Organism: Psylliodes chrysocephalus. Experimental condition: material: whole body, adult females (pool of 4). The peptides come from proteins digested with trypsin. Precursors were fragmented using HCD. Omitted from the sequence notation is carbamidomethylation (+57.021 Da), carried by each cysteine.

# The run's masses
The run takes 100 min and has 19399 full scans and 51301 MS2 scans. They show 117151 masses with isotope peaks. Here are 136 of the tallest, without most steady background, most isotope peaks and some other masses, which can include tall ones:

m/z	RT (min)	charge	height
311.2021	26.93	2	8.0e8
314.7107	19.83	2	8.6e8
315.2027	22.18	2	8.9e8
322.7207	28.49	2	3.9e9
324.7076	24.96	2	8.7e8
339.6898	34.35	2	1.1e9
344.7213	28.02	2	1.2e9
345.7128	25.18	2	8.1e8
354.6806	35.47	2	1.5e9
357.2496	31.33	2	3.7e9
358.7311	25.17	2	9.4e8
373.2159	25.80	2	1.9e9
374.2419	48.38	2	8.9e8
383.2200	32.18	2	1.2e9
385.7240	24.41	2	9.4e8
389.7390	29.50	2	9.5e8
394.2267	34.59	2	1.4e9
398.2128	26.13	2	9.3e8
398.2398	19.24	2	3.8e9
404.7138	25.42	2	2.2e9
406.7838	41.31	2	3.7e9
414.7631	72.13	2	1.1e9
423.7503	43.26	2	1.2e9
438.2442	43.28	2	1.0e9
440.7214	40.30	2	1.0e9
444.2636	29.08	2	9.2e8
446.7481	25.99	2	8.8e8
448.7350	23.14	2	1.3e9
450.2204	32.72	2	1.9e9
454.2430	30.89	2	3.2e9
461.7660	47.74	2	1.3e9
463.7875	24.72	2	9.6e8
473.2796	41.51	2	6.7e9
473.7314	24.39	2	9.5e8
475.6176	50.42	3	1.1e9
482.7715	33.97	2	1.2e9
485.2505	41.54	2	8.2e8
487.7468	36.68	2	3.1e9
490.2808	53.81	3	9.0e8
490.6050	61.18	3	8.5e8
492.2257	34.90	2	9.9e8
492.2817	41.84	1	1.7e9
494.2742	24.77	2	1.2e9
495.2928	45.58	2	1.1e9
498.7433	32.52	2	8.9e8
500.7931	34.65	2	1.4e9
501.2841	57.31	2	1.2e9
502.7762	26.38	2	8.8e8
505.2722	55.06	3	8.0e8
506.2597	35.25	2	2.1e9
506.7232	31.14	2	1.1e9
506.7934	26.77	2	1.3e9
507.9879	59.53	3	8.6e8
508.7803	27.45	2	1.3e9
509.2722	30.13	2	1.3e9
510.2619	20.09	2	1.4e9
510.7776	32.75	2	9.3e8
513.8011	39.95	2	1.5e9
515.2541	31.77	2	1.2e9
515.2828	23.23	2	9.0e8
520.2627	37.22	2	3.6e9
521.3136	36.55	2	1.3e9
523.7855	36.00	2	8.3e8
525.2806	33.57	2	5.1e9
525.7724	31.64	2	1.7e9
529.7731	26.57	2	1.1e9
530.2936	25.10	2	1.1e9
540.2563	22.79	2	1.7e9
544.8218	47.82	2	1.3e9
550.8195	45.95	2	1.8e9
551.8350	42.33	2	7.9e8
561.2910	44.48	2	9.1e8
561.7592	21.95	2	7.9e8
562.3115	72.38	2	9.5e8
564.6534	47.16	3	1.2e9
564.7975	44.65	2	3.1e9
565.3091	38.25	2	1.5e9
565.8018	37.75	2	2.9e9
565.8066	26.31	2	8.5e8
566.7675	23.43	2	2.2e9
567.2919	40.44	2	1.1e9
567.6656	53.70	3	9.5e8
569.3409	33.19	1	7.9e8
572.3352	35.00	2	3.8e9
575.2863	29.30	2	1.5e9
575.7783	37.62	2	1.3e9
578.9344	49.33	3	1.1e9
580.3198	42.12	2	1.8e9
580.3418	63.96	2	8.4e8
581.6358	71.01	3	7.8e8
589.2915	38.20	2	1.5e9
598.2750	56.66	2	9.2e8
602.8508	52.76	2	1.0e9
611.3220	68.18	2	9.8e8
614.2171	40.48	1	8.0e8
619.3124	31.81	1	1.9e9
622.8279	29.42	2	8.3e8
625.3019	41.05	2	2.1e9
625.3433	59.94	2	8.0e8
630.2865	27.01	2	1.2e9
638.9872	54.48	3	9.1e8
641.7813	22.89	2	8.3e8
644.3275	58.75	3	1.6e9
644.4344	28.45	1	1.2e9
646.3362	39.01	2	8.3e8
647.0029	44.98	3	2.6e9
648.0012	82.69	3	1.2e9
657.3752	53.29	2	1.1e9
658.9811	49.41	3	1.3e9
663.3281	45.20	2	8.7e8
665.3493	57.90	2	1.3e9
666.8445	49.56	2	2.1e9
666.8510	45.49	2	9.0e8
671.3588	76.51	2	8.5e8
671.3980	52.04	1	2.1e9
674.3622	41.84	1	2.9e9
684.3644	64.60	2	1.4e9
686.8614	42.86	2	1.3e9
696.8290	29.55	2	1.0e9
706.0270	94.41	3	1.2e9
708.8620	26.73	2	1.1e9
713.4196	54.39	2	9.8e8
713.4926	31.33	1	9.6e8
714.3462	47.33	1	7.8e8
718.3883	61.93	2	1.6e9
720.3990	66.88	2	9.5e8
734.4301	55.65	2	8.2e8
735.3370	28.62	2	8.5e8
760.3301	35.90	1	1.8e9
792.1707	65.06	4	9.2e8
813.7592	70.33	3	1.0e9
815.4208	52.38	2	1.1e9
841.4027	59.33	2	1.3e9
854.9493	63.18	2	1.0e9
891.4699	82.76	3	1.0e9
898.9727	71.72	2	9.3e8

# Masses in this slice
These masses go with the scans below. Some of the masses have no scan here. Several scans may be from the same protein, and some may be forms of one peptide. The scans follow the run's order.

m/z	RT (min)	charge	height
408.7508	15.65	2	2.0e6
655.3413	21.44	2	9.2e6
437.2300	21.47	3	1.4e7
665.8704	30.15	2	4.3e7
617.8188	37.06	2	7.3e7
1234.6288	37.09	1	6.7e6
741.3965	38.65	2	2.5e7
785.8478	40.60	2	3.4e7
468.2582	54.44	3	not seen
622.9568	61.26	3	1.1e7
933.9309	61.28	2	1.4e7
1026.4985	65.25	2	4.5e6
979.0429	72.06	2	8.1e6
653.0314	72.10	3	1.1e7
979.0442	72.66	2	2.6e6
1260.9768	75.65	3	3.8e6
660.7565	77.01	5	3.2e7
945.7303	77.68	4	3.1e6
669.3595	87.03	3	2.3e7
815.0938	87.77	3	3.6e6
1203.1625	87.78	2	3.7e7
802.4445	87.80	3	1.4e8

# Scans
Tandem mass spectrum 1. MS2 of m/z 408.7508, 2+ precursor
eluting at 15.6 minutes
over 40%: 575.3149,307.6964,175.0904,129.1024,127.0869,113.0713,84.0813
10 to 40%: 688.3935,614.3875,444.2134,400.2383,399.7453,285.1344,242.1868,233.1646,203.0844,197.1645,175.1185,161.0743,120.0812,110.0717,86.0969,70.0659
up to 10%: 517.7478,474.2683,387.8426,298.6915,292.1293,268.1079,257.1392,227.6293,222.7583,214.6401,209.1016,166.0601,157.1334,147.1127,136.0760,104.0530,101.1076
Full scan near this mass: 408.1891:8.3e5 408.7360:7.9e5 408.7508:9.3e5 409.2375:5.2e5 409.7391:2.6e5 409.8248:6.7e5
Identified fragments: 175.12 (y1 +R), 474.27 (y4 +GLE), 575.31 (y5 +T), 688.39 (y6 +L), 242.19 (b2 +KL), 101.11 (a1), 399.75 (precursor-H2O++), 400.24 (precursor-NH3++), 84.08 (immonium K-NH3), 86.10 (immonium L/I)
Peptide matches: {"KLTGLER": "70%"}
Protein: Trifunctional enzyme subunit alpha, mitochondrial (PSYICH_LOCUS4018, A0A9P0CMP8), if the peptide is right

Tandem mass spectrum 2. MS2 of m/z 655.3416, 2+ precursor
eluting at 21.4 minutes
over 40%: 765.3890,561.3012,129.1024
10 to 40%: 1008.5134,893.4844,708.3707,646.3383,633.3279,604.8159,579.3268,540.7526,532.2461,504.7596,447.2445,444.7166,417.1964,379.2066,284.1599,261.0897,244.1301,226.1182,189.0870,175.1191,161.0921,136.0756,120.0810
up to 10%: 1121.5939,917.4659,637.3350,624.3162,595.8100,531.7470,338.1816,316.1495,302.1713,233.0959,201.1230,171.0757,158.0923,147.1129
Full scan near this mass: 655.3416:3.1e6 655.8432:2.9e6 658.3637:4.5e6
Identified fragments: 175.12 (y1 +R), 379.21 (y3 +GF), 579.33 (y5 +TV), 708.37 (y6 +E), 765.39 (y7 +G), 893.48 (y8 +K), 447.24 (y8++), 1008.51 (y9 +D), 504.76 (y9++), 1121.59 (y10 +L), 561.30 (y10++), 604.82 (y11++ +S), 189.09 (b2 +TS), 302.17 (b3 +L), 417.20 (b4 +D), 158.09 (y1-NH3), 595.81 (y11-H2O++), 171.08 (b2-H2O), 284.16 (b3-H2O), 161.09 (a2), 646.34 (precursor-H2O++), 201.12 (int SL), 244.13 (int DK), 316.15 (int SLD), 120.08 (immonium F)
Peptide matches: {"TSLDKGETVGFR": "99%"}
Protein: Trifunctional enzyme subunit alpha, mitochondrial (PSYICH_LOCUS4018, A0A9P0CMP8)

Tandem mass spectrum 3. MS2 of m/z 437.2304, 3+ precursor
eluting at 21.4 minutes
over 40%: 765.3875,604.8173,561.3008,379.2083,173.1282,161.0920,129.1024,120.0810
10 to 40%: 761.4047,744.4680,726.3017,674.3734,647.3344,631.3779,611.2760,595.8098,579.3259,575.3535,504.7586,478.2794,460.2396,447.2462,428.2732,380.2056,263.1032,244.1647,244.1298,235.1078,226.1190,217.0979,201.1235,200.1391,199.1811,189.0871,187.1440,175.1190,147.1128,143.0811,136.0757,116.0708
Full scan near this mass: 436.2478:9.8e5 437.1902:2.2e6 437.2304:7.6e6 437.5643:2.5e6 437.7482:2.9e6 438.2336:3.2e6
Same neutral mass as scan 2, in a different charge state and at about the same time. Recurring here: that scan's y1, y3, y5, y7, y8++, y9++, y10++ and y11++.
Identified fragments: 175.12 (y1 +R), 379.21 (y3 +GF), 478.28 (y4 +V), 579.33 (y5 +T), 765.39 (y7 +GE), 447.25 (y8++ +K), 504.76 (y9++ +D), 561.30 (y10++ +L), 604.82 (y11++ +S), 189.09 (b2 +TS), 595.81 (y11-H2O++), 161.09 (a2), 173.13 (int SL-CO), 201.12 (int SL), 244.13 (int DK), 120.08 (immonium F)
Peptide matches: {"TSLDKGETVGFR": "99%"}
Protein: Trifunctional enzyme subunit alpha, mitochondrial (PSYICH_LOCUS4018, A0A9P0CMP8)

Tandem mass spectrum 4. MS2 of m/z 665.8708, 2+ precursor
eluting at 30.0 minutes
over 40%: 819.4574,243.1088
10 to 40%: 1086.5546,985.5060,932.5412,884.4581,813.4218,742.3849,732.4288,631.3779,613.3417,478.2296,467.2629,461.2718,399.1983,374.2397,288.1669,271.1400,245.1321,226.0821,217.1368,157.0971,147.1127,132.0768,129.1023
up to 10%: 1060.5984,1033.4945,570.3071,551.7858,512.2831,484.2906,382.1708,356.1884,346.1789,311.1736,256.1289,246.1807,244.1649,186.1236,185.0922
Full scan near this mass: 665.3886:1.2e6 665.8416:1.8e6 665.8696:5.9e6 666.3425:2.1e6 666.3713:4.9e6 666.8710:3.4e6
Identified fragments: 147.11 (y1 +K), 246.18 (y2 +V), 374.24 (y4 +GA), 461.27 (y5 +S), 631.38 (y7 +GL), 732.43 (y8 +T), 819.46 (y9 +S), 932.54 (y10 +I), 1060.60 (y11 +Q), 157.10 (b2 +GV), 271.14 (b3 +N), 399.20 (b4 +Q), 512.28 (b5 +I), 382.17 (b4-NH3), 129.10 (a2), 484.29 (a5), 243.11 (int NQ)
Peptide matches: {"GVNQISTGLSGAVK": "99%"}
Protein: Trifunctional enzyme subunit alpha, mitochondrial (PSYICH_LOCUS4018, A0A9P0CMP8)

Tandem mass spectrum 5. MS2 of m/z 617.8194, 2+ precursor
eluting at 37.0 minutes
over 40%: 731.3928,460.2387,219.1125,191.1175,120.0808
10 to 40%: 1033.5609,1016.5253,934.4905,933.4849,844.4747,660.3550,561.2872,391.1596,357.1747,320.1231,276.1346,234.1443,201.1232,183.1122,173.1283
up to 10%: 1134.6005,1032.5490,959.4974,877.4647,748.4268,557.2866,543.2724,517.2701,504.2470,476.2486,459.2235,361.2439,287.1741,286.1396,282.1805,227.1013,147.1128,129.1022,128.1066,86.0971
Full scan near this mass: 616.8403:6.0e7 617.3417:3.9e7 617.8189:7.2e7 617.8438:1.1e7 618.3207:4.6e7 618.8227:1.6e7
Identified fragments: 147.11 (y1 +K), 234.14 (y2 +S), 460.24 (y4 +PE), 561.29 (y5 +T), 660.36 (y6 +V), 731.39 (y7 +A), 844.47 (y8 +L), 959.50 (y9 +D), 1016.53 (y10 +G), 219.11 (b2 +AF), 276.13 (b3 +G), 391.16 (b4 +D), 504.25 (b5 +L), 129.10 (y1-H2O), 543.27 (y5-H2O), 191.12 (a2), 476.25 (a5), 173.13 (int VT-CO), 183.11 (int VT-H2O), 201.12 (int VT), 227.10 (int PE), 286.14 (int GDL), 320.12 (int FGD), 357.17 (int GDLA), 86.10 (immonium L/I), 120.08 (immonium F)
Peptide matches: {"AFGDLAVTPESK": "99%"}
Protein: Trifunctional enzyme subunit alpha, mitochondrial (PSYICH_LOCUS4018, A0A9P0CMP8)

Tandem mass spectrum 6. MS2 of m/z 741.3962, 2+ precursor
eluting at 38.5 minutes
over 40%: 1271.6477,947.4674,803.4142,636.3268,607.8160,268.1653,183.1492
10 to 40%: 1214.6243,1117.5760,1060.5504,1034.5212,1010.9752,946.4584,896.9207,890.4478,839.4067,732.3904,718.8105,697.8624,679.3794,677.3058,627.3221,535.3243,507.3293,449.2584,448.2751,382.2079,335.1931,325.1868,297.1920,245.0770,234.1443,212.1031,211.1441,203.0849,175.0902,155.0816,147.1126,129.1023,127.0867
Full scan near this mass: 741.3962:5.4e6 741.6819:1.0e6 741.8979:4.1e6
Identified fragments: 147.11 (y1 +K), 234.14 (y2 +S), 335.19 (y3 +T), 448.28 (y4 +I), 803.41 (y7 +PEE), 890.45 (y8 +S), 947.47 (y9 +G), 1060.55 (y10 +L), 1117.58 (y11 +G), 1214.62 (y12 +P), 607.82 (y12++), 1271.65 (y13 +G), 636.33 (y13++), 211.14 (b2 +PL), 268.17 (b3 +G), 535.32 (b6 +PGL), 679.38 (b8 +GS), 1034.52 (b11 +PEE), 129.10 (y1-H2O), 627.32 (y13-H2O++), 183.15 (a2), 507.33 (a6), 732.39 (precursor-H2O++), 127.09 (int GP-CO), 155.08 (int GP), 212.10 (int GPG), 325.19 (int LGPG)
Peptide matches: {"PLGPGLGSPEEITSK": "99%"}
Protein: Trifunctional enzyme subunit alpha, mitochondrial (PSYICH_LOCUS4018, A0A9P0CMP8)

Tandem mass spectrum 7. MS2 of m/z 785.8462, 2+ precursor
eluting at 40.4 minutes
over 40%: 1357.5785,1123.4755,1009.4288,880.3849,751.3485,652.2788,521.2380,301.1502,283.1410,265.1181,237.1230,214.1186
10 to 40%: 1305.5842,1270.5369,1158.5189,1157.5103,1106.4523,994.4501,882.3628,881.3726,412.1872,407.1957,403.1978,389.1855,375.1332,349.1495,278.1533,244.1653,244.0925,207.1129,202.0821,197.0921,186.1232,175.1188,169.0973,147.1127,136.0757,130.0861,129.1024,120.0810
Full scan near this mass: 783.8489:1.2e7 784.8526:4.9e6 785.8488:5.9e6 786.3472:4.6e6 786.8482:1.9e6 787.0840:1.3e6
Identified fragments: 147.11 (y1 +K), 278.15 (y2 +M), 407.20 (y3 +E), 521.24 (y4 +N), 652.28 (y5 +M), 751.35 (y6 +V), 880.38 (y7 +E), 1009.43 (y8 +E), 1123.48 (y9 +N), 1270.54 (y10 +F), 1357.58 (y11 +S), 214.12 (b2 +VN), 301.15 (b3 +S), 129.10 (y1-H2O), 130.09 (y1-NH3), 389.19 (y3-H2O), 1106.45 (y9-NH3), 197.09 (b2-NH3), 283.14 (b3-H2O), 186.12 (a2), 202.08 (int NS), 244.09 (int NE), 349.15 (int NSF), 375.13 (int MNE), 120.08 (immonium F)
Peptide matches: {"VNSFNEEVMNEMK": "99%"}
Protein: Trifunctional enzyme subunit alpha, mitochondrial (PSYICH_LOCUS4018, A0A9P0CMP8)

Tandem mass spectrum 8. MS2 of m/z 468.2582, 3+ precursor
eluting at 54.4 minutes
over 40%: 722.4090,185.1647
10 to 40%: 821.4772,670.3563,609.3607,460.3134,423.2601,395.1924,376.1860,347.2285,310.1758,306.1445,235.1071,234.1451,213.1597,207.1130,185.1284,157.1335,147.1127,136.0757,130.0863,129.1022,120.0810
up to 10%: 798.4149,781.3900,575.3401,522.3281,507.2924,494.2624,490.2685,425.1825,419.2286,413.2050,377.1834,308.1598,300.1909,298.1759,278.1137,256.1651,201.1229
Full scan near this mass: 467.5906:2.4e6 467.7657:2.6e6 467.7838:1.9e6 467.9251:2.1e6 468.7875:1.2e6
Identified fragments: 147.11 (y1 +K), 507.29 (y4 +NFV), 670.36 (y5 +Y), 798.41 (y6 +Q), 185.13 (b2 +AL), 256.17 (b3 +A), 419.23 (b4 +Y), 490.27 (b5 +A), 129.10 (y1-H2O), 130.09 (y1-NH3), 781.39 (y6-NH3), 157.13 (a2), 306.14 (int AYA), 425.18 (int YNF), 120.08 (immonium F), 136.08 (immonium Y)
Peptide matches: {"ALAYALQYNFVK picked at isotope +2": "99%"}
Protein: Trifunctional enzyme subunit alpha, mitochondrial (PSYICH_LOCUS4018, A0A9P0CMP8)

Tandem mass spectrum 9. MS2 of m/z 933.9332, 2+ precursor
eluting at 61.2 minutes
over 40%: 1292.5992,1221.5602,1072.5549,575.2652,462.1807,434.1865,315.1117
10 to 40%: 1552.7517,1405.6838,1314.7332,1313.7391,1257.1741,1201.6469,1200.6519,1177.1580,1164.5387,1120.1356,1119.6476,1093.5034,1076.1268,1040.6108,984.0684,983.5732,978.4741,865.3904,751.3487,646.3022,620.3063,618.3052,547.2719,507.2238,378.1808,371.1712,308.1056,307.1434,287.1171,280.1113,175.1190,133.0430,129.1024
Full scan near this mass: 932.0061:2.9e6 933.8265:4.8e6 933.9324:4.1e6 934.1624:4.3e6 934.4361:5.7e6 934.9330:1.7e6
Identified fragments: 307.14 (y2 +CK), 378.18 (y3 +A), 507.22 (y4 +E), 620.31 (y5 +L), 751.35 (y6 +M), 865.39 (y7 +N), 978.47 (y8 +I), 1093.50 (y9 +D), 1164.54 (y10 +A), 1221.56 (y11 +G), 1292.60 (y12 +A), 1405.68 (y13 +I), 1552.75 (y14 +F), 315.11 (b3 +PGC), 462.18 (b4 +F), 575.27 (b5 +I), 646.30 (b6 +A), 129.10 (y1-H2O), 287.12 (a3), 434.19 (a4), 547.27 (a5), 618.31 (a6), 280.11 (int CF-CO), 308.11 (int CF), 133.04 (immonium C(cam))
Peptide matches: {"PGCFIAGADINMLEACK": "99%"}
Protein: Trifunctional enzyme subunit alpha, mitochondrial (PSYICH_LOCUS4018, A0A9P0CMP8)

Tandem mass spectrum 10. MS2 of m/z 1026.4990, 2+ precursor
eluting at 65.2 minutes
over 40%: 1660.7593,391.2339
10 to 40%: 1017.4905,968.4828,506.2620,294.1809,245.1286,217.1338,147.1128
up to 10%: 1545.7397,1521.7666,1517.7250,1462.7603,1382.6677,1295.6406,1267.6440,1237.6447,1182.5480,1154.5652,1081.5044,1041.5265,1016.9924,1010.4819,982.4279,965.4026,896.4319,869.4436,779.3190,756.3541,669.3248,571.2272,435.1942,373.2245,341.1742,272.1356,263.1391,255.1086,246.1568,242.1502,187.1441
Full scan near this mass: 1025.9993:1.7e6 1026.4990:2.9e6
Identified fragments: 147.11 (y1 +K), 294.18 (y2 +F), 391.23 (y3 +P), 506.26 (y4 +D), 669.32 (y5 +Y), 756.35 (y6 +S), 869.44 (y7 +L), 1041.53 (y9 +AT), 968.48 (y16++), 272.14 (b2 +DR), 435.19 (b3 +Y), 896.43 (b7), 1081.50 (b9 +NA), 1182.55 (b10 +T), 1295.64 (b11 +L), 1382.67 (b12 +S), 1545.74 (b13 +Y), 1660.76 (b14 +D), 373.22 (y3-H2O), 255.11 (b2-NH3), 1154.57 (a10), 1267.64 (a11), 1016.99 (precursor-H2O++), 1017.49 (precursor-NH3++), 217.13 (int PF-CO), 245.13 (int PF)
Peptide matches: {"DRYFSNLNATLSYDPFK picked at isotope +1": "99%"}
Protein: Trifunctional enzyme subunit alpha, mitochondrial (PSYICH_LOCUS4018, A0A9P0CMP8)

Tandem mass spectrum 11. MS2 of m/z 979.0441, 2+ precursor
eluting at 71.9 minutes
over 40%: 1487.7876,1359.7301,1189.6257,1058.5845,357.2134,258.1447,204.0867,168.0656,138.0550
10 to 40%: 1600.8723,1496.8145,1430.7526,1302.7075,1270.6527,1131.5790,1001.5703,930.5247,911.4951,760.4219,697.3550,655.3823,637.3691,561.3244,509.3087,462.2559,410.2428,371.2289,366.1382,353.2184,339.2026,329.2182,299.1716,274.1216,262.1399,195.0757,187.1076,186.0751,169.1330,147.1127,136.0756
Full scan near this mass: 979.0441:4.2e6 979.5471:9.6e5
Identified fragments: 147.11 (y1 +K), 262.14 (y2 +D), 462.26 (y4 +TV), 561.32 (y5 +V), 760.42 (y7 +AQ), 930.52 (y9 +GI), 1001.57 (y10 +A), 1058.58 (y11 +G), 1189.63 (y12 +M), 1302.71 (y13 +L), 1359.73 (y14 +G), 1487.79 (y16 +GA), 1600.87 (y17 +L), 187.11 (b2 +SV), 258.14 (b3 +A), 357.21 (b4 +V), 655.38 (b8), 339.20 (b4-H2O), 509.31 (b6-H2O), 637.37 (b8-H2O), 329.22 (a4), 299.17 (int AQV)
Peptide matches: {"SVAVLGAGLMGAGIAQVTVDK": "99%"}
Protein: Trifunctional enzyme subunit alpha, mitochondrial (PSYICH_LOCUS4018, A0A9P0CMP8)

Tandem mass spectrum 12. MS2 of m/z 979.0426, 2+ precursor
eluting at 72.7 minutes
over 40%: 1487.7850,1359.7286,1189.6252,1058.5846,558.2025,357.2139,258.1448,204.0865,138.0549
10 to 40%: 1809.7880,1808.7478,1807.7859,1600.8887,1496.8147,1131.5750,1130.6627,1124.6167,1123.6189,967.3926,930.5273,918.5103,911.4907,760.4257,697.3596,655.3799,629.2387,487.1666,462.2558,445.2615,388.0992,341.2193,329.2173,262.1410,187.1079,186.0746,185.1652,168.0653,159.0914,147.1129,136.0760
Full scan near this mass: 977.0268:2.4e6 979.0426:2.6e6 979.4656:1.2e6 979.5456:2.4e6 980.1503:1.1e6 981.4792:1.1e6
Same precursor as scan 11. Recurring here: scan 11's y2, y4, y7, y9, y11, y12, y14 and y16.
Identified fragments: 147.11 (y1 +K), 262.14 (y2 +D), 462.26 (y4 +TV), 760.43 (y7 +AQV), 930.53 (y9 +GI), 1058.58 (y11 +GA), 1189.63 (y12 +M), 1359.73 (y14 +GL), 1487.79 (y16 +GA), 187.11 (b2 +SV), 258.14 (b3 +A), 357.21 (b4 +V), 655.38 (b8), 329.22 (a4), 341.22 (int AVLG)
Peptide matches: {"SVAVLGAGLMGAGIAQVTVDK": "99%"}
Protein: Trifunctional enzyme subunit alpha, mitochondrial (PSYICH_LOCUS4018, A0A9P0CMP8)

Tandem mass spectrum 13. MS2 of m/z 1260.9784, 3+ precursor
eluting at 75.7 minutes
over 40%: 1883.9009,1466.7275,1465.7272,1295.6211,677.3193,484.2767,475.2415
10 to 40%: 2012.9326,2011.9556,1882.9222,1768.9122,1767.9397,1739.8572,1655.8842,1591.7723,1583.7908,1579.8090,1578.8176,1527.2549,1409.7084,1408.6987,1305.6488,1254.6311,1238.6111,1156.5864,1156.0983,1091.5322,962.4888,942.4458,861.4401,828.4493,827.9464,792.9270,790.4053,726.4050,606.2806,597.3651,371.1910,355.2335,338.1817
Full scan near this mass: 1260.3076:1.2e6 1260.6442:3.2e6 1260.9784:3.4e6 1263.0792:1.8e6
Identified fragments: 338.18 (y2 +YR), 475.24 (y3 +H), 606.28 (y4 +M), 677.32 (y5 +A), 790.41 (y6 +L), 861.44 (y7 +A), 962.49 (y8 +T), 1091.53 (y9 +E), 1238.61 (y10 +F), 1295.62 (y11 +G), 1408.70 (y12 +L), 1465.73 (y13 +G), 1578.82 (y14 +L), 2011.96 (y18), 1305.65 (y24++), 1527.25 (y28++), 1591.77 (y29++ +E), 355.23 (b3 +ILQ), 484.28 (b4 +E), 597.37 (b5 +I), 726.41 (b6 +E), 827.95 (b15++), 1254.63 (precursor-NH3+++), 371.19 (int LQE), 828.45 (b15++ iso1), 1409.71 (y12 iso1), 1466.73 (y13 iso1), 1579.81 (y14 iso1)
Peptide matches: {"ILQEIENSNKPFVAAIQ[Deamidated]GSCLGLGFETALAMHYR picked at isotope +2": "70%", "ILQEIENSN[Deamidated]KPFVAAIQGSCLGLGFETALAMHYR picked at isotope +2": "10%", "ILQEIEN[Deamidated]SNKPFVAAIQGSCLGLGFETALAMHYR picked at isotope +2": "5%"}
Protein: Trifunctional enzyme subunit alpha, mitochondrial (PSYICH_LOCUS4018, A0A9P0CMP8)

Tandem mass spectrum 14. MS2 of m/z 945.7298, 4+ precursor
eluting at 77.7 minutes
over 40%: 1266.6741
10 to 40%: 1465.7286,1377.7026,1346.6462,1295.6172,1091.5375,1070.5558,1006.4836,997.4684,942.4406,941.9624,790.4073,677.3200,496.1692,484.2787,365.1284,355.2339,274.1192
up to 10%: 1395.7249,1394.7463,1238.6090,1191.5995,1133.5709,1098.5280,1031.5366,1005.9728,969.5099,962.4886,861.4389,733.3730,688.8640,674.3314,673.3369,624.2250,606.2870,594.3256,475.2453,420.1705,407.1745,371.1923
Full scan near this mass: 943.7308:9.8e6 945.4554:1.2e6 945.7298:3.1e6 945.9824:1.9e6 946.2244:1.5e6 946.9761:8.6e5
Identified fragments: 475.25 (y3 +HYR), 606.29 (y4 +M), 677.32 (y5 +A), 790.41 (y6 +L), 861.44 (y7 +A), 962.49 (y8 +T), 1091.54 (y9 +E), 1238.61 (y10 +F), 1295.62 (y11 +G), 1465.73 (y13 +GL), 733.37 (y13++), 941.96 (y17++), 1005.97 (y18++ +Q), 1133.57 (y21++ +AAI), 355.23 (b3 +ILQ), 484.28 (b4 +E), 997.47 (y18-NH3++), 371.19 (int LQE)
Peptide matches: {"ILQEIENSN[Deamidated]KPFVAAIQGSCLGLGFETALAMHYR picked at isotope +1": "30%", "ILQEIEN[Deamidated]SNKPFVAAIQGSCLGLGFETALAMHYR picked at isotope +1": "30%", "ILQEIENSNKPFVAAIQ[Deamidated]GSCLGLGFETALAMHYR picked at isotope +1": "15%", "ILQEIENSNKPFVAAIQGSCLGLGFETALAMHYR picked at isotope +2": "10%"}
Protein: Trifunctional enzyme subunit alpha, mitochondrial (PSYICH_LOCUS4018, A0A9P0CMP8)

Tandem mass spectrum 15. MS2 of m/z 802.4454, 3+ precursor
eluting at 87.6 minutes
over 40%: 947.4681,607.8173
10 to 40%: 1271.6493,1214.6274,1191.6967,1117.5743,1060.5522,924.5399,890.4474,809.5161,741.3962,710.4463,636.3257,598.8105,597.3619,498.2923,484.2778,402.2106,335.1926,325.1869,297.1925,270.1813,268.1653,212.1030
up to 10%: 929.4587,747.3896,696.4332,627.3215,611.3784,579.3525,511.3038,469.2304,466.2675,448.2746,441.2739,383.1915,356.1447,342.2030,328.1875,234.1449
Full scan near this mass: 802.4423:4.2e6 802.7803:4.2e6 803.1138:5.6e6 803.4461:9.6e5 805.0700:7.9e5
Compared with scan 6, the neutral mass is about 923.54 Da heavier. Recurring here: scan 6's y8, y9, y10, y11, y12, y12++, y13 and y13++. Moved by the same mass: scan 6's b3 to 1191.70 (b12 here).
Identified fragments: 234.14 (y2 +SK), 335.19 (y3 +T), 448.27 (y4 +I), 402.21 (y7++ +PEE), 890.45 (y8 +S), 947.47 (y9 +G), 1060.55 (y10 +L), 1117.57 (y11 +G), 1214.63 (y12 +P), 607.82 (y12++), 1271.65 (y13 +G), 636.33 (y13++), 741.40 (y15++ +PL), 270.18 (b3 +LGV), 484.28 (b5 +VD), 597.36 (b6 +L), 710.45 (b7 +L), 809.52 (b8 +V), 924.54 (b9 +D), 1191.70 (b12 +PLG), 929.46 (y9-H2O), 598.81 (y12-H2O++), 627.32 (y13-H2O++), 466.27 (b5-H2O), 579.35 (b6-H2O), 212.10 (int GPG), 268.17 (int PLG), 325.19 (int LGPG), 328.19 (int VDL), 342.20 (int DLL), 356.14 (int PEE), 383.19 (int DPLG), 441.27 (int VDLL), 469.23 (int PEEI)
Peptide matches: {"LGVVDLLVDPLGPGLGSPEEITSK": "99%"}
Protein: Trifunctional enzyme subunit alpha, mitochondrial (PSYICH_LOCUS4018, A0A9P0CMP8)

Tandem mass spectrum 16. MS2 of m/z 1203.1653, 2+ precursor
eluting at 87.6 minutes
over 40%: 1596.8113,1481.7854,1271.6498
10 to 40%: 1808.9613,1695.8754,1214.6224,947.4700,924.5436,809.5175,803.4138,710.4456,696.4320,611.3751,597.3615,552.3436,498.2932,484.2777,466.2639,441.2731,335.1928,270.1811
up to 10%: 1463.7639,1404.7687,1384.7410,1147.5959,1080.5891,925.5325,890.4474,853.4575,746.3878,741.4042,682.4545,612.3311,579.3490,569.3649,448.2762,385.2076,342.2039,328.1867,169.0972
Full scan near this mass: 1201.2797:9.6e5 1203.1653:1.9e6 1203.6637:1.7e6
Same neutral mass as scan 15, at another charge and at about the same time. Shared peaks include scan 15's b9, y3, y4, y8, y9, y12, y13 and y15++.
Identified fragments: 335.19 (y3 +TSK), 448.28 (y4 +I), 803.41 (y7 +PEE), 890.45 (y8 +S), 947.47 (y9 +G), 1214.62 (y12 +PGL), 1271.65 (y13 +G), 1384.74 (y14 +L), 1481.79 (y15 +P), 741.40 (y15++), 1596.81 (y16 +D), 1695.88 (y17 +V), 1808.96 (y18 +L), 270.18 (b3 +LGV), 484.28 (b5 +VD), 597.36 (b6 +L), 710.45 (b7 +L), 809.52 (b8 +V), 924.54 (b9 +D), 1463.76 (y15-H2O), 466.26 (b5-H2O), 579.35 (b6-H2O), 569.36 (a6), 682.45 (a7), 328.19 (int VDL), 342.20 (int DLL), 441.27 (int VDLL)
Peptide matches: {"LGVVDLLVDPLGPGLGSPEEITSK": "99%"}
Protein: Trifunctional enzyme subunit alpha, mitochondrial (PSYICH_LOCUS4018, A0A9P0CMP8)

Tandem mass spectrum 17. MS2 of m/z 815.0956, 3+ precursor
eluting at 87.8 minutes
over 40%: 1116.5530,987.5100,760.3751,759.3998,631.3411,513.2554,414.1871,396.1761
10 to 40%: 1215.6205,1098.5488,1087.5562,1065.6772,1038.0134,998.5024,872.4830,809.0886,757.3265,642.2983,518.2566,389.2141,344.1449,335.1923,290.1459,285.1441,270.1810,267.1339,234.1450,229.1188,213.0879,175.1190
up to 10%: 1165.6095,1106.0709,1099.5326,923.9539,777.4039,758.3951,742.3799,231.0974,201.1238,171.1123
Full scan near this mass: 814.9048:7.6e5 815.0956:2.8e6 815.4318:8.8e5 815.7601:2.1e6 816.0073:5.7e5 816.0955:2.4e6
Identified fragments: 234.15 (y2 +SK), 335.19 (y3 +T), 923.95 (y18++), 1038.01 (y20++ +DL), 1087.56 (y21++ +V), 758.40 (y22+++ +V), 171.11 (b2 +LG), 270.18 (b3 +V), 809.09 (precursor-H2O+++)
Peptide matches: {"LGVVDLLVDPLGPGLGSPEEITSK plus a calcium ion in place of two protons (+37.947 Da), site not determined": "40%"}
Protein: Trifunctional enzyme subunit alpha, mitochondrial (PSYICH_LOCUS4018, A0A9P0CMP8), if the peptide is right

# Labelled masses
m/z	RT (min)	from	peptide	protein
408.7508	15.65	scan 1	KLTGLER (uncertain)	Trifunctional enzyme subunit alpha, mitochondrial (A0A9P0CMP8), if the peptide is right
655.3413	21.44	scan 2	TSLDKGETVGFR	Trifunctional enzyme subunit alpha, mitochondrial (A0A9P0CMP8)
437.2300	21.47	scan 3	TSLDKGETVGFR	Trifunctional enzyme subunit alpha, mitochondrial (A0A9P0CMP8)
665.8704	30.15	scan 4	GVNQISTGLSGAVK	Trifunctional enzyme subunit alpha, mitochondrial (A0A9P0CMP8)
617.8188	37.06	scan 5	AFGDLAVTPESK	Trifunctional enzyme subunit alpha, mitochondrial (A0A9P0CMP8)
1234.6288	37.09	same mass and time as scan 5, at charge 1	AFGDLAVTPESK	Trifunctional enzyme subunit alpha, mitochondrial (A0A9P0CMP8)
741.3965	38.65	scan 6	PLGPGLGSPEEITSK	Trifunctional enzyme subunit alpha, mitochondrial (A0A9P0CMP8)
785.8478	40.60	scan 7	VNSFNEEVMNEMK	Trifunctional enzyme subunit alpha, mitochondrial (A0A9P0CMP8)
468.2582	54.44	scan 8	ALAYALQYNFVK picked at isotope +2	Trifunctional enzyme subunit alpha, mitochondrial (A0A9P0CMP8)
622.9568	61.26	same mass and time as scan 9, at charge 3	PGCFIAGADINMLEACK	Trifunctional enzyme subunit alpha, mitochondrial (A0A9P0CMP8)
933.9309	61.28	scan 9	PGCFIAGADINMLEACK	Trifunctional enzyme subunit alpha, mitochondrial (A0A9P0CMP8)
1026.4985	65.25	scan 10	DRYFSNLNATLSYDPFK picked at isotope +1	Trifunctional enzyme subunit alpha, mitochondrial (A0A9P0CMP8)
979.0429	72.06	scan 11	SVAVLGAGLMGAGIAQVTVDK	Trifunctional enzyme subunit alpha, mitochondrial (A0A9P0CMP8)
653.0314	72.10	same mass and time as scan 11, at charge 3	SVAVLGAGLMGAGIAQVTVDK	Trifunctional enzyme subunit alpha, mitochondrial (A0A9P0CMP8)
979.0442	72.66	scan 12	SVAVLGAGLMGAGIAQVTVDK	Trifunctional enzyme subunit alpha, mitochondrial (A0A9P0CMP8)
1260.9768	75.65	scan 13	ILQEIENSNKPFVAAIQ[Deamidated]GSCLGLGFETALAMHYR picked at isotope +2 (uncertain)	Trifunctional enzyme subunit alpha, mitochondrial (A0A9P0CMP8)
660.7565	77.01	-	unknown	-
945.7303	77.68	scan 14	ILQEIENSN[Deamidated]KPFVAAIQGSCLGLGFETALAMHYR picked at isotope +1 (uncertain)	Trifunctional enzyme subunit alpha, mitochondrial (A0A9P0CMP8)
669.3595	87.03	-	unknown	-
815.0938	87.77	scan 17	LGVVDLLVDPLGPGLGSPEEITSK and a calcium ion in place of two protons (+37.947 Da), position not fixed by the fragments (only a guess)	Trifunctional enzyme subunit alpha, mitochondrial (A0A9P0CMP8), if the peptide is right
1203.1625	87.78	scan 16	LGVVDLLVDPLGPGLGSPEEITSK	Trifunctional enzyme subunit alpha, mitochondrial (A0A9P0CMP8)
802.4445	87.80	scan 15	LGVVDLLVDPLGPGLGSPEEITSK	Trifunctional enzyme subunit alpha, mitochondrial (A0A9P0CMP8)

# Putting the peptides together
- Scans 2, 3, 4, 5, 6, 7, 8, 9, 10, 11, 12, 13, 14, 15 and 16: 11 peptides of Trifunctional enzyme subunit alpha, mitochondrial (PSYICH_LOCUS4018, A0A9P0CMP8). These scans cover residues 56-68, 90-106, 121-154, 210-233, 263-274, 305-316, 321-332, 358-378, 395-408 and 418-434 of its 758 residues. Scans 1 and 17 may belong here too.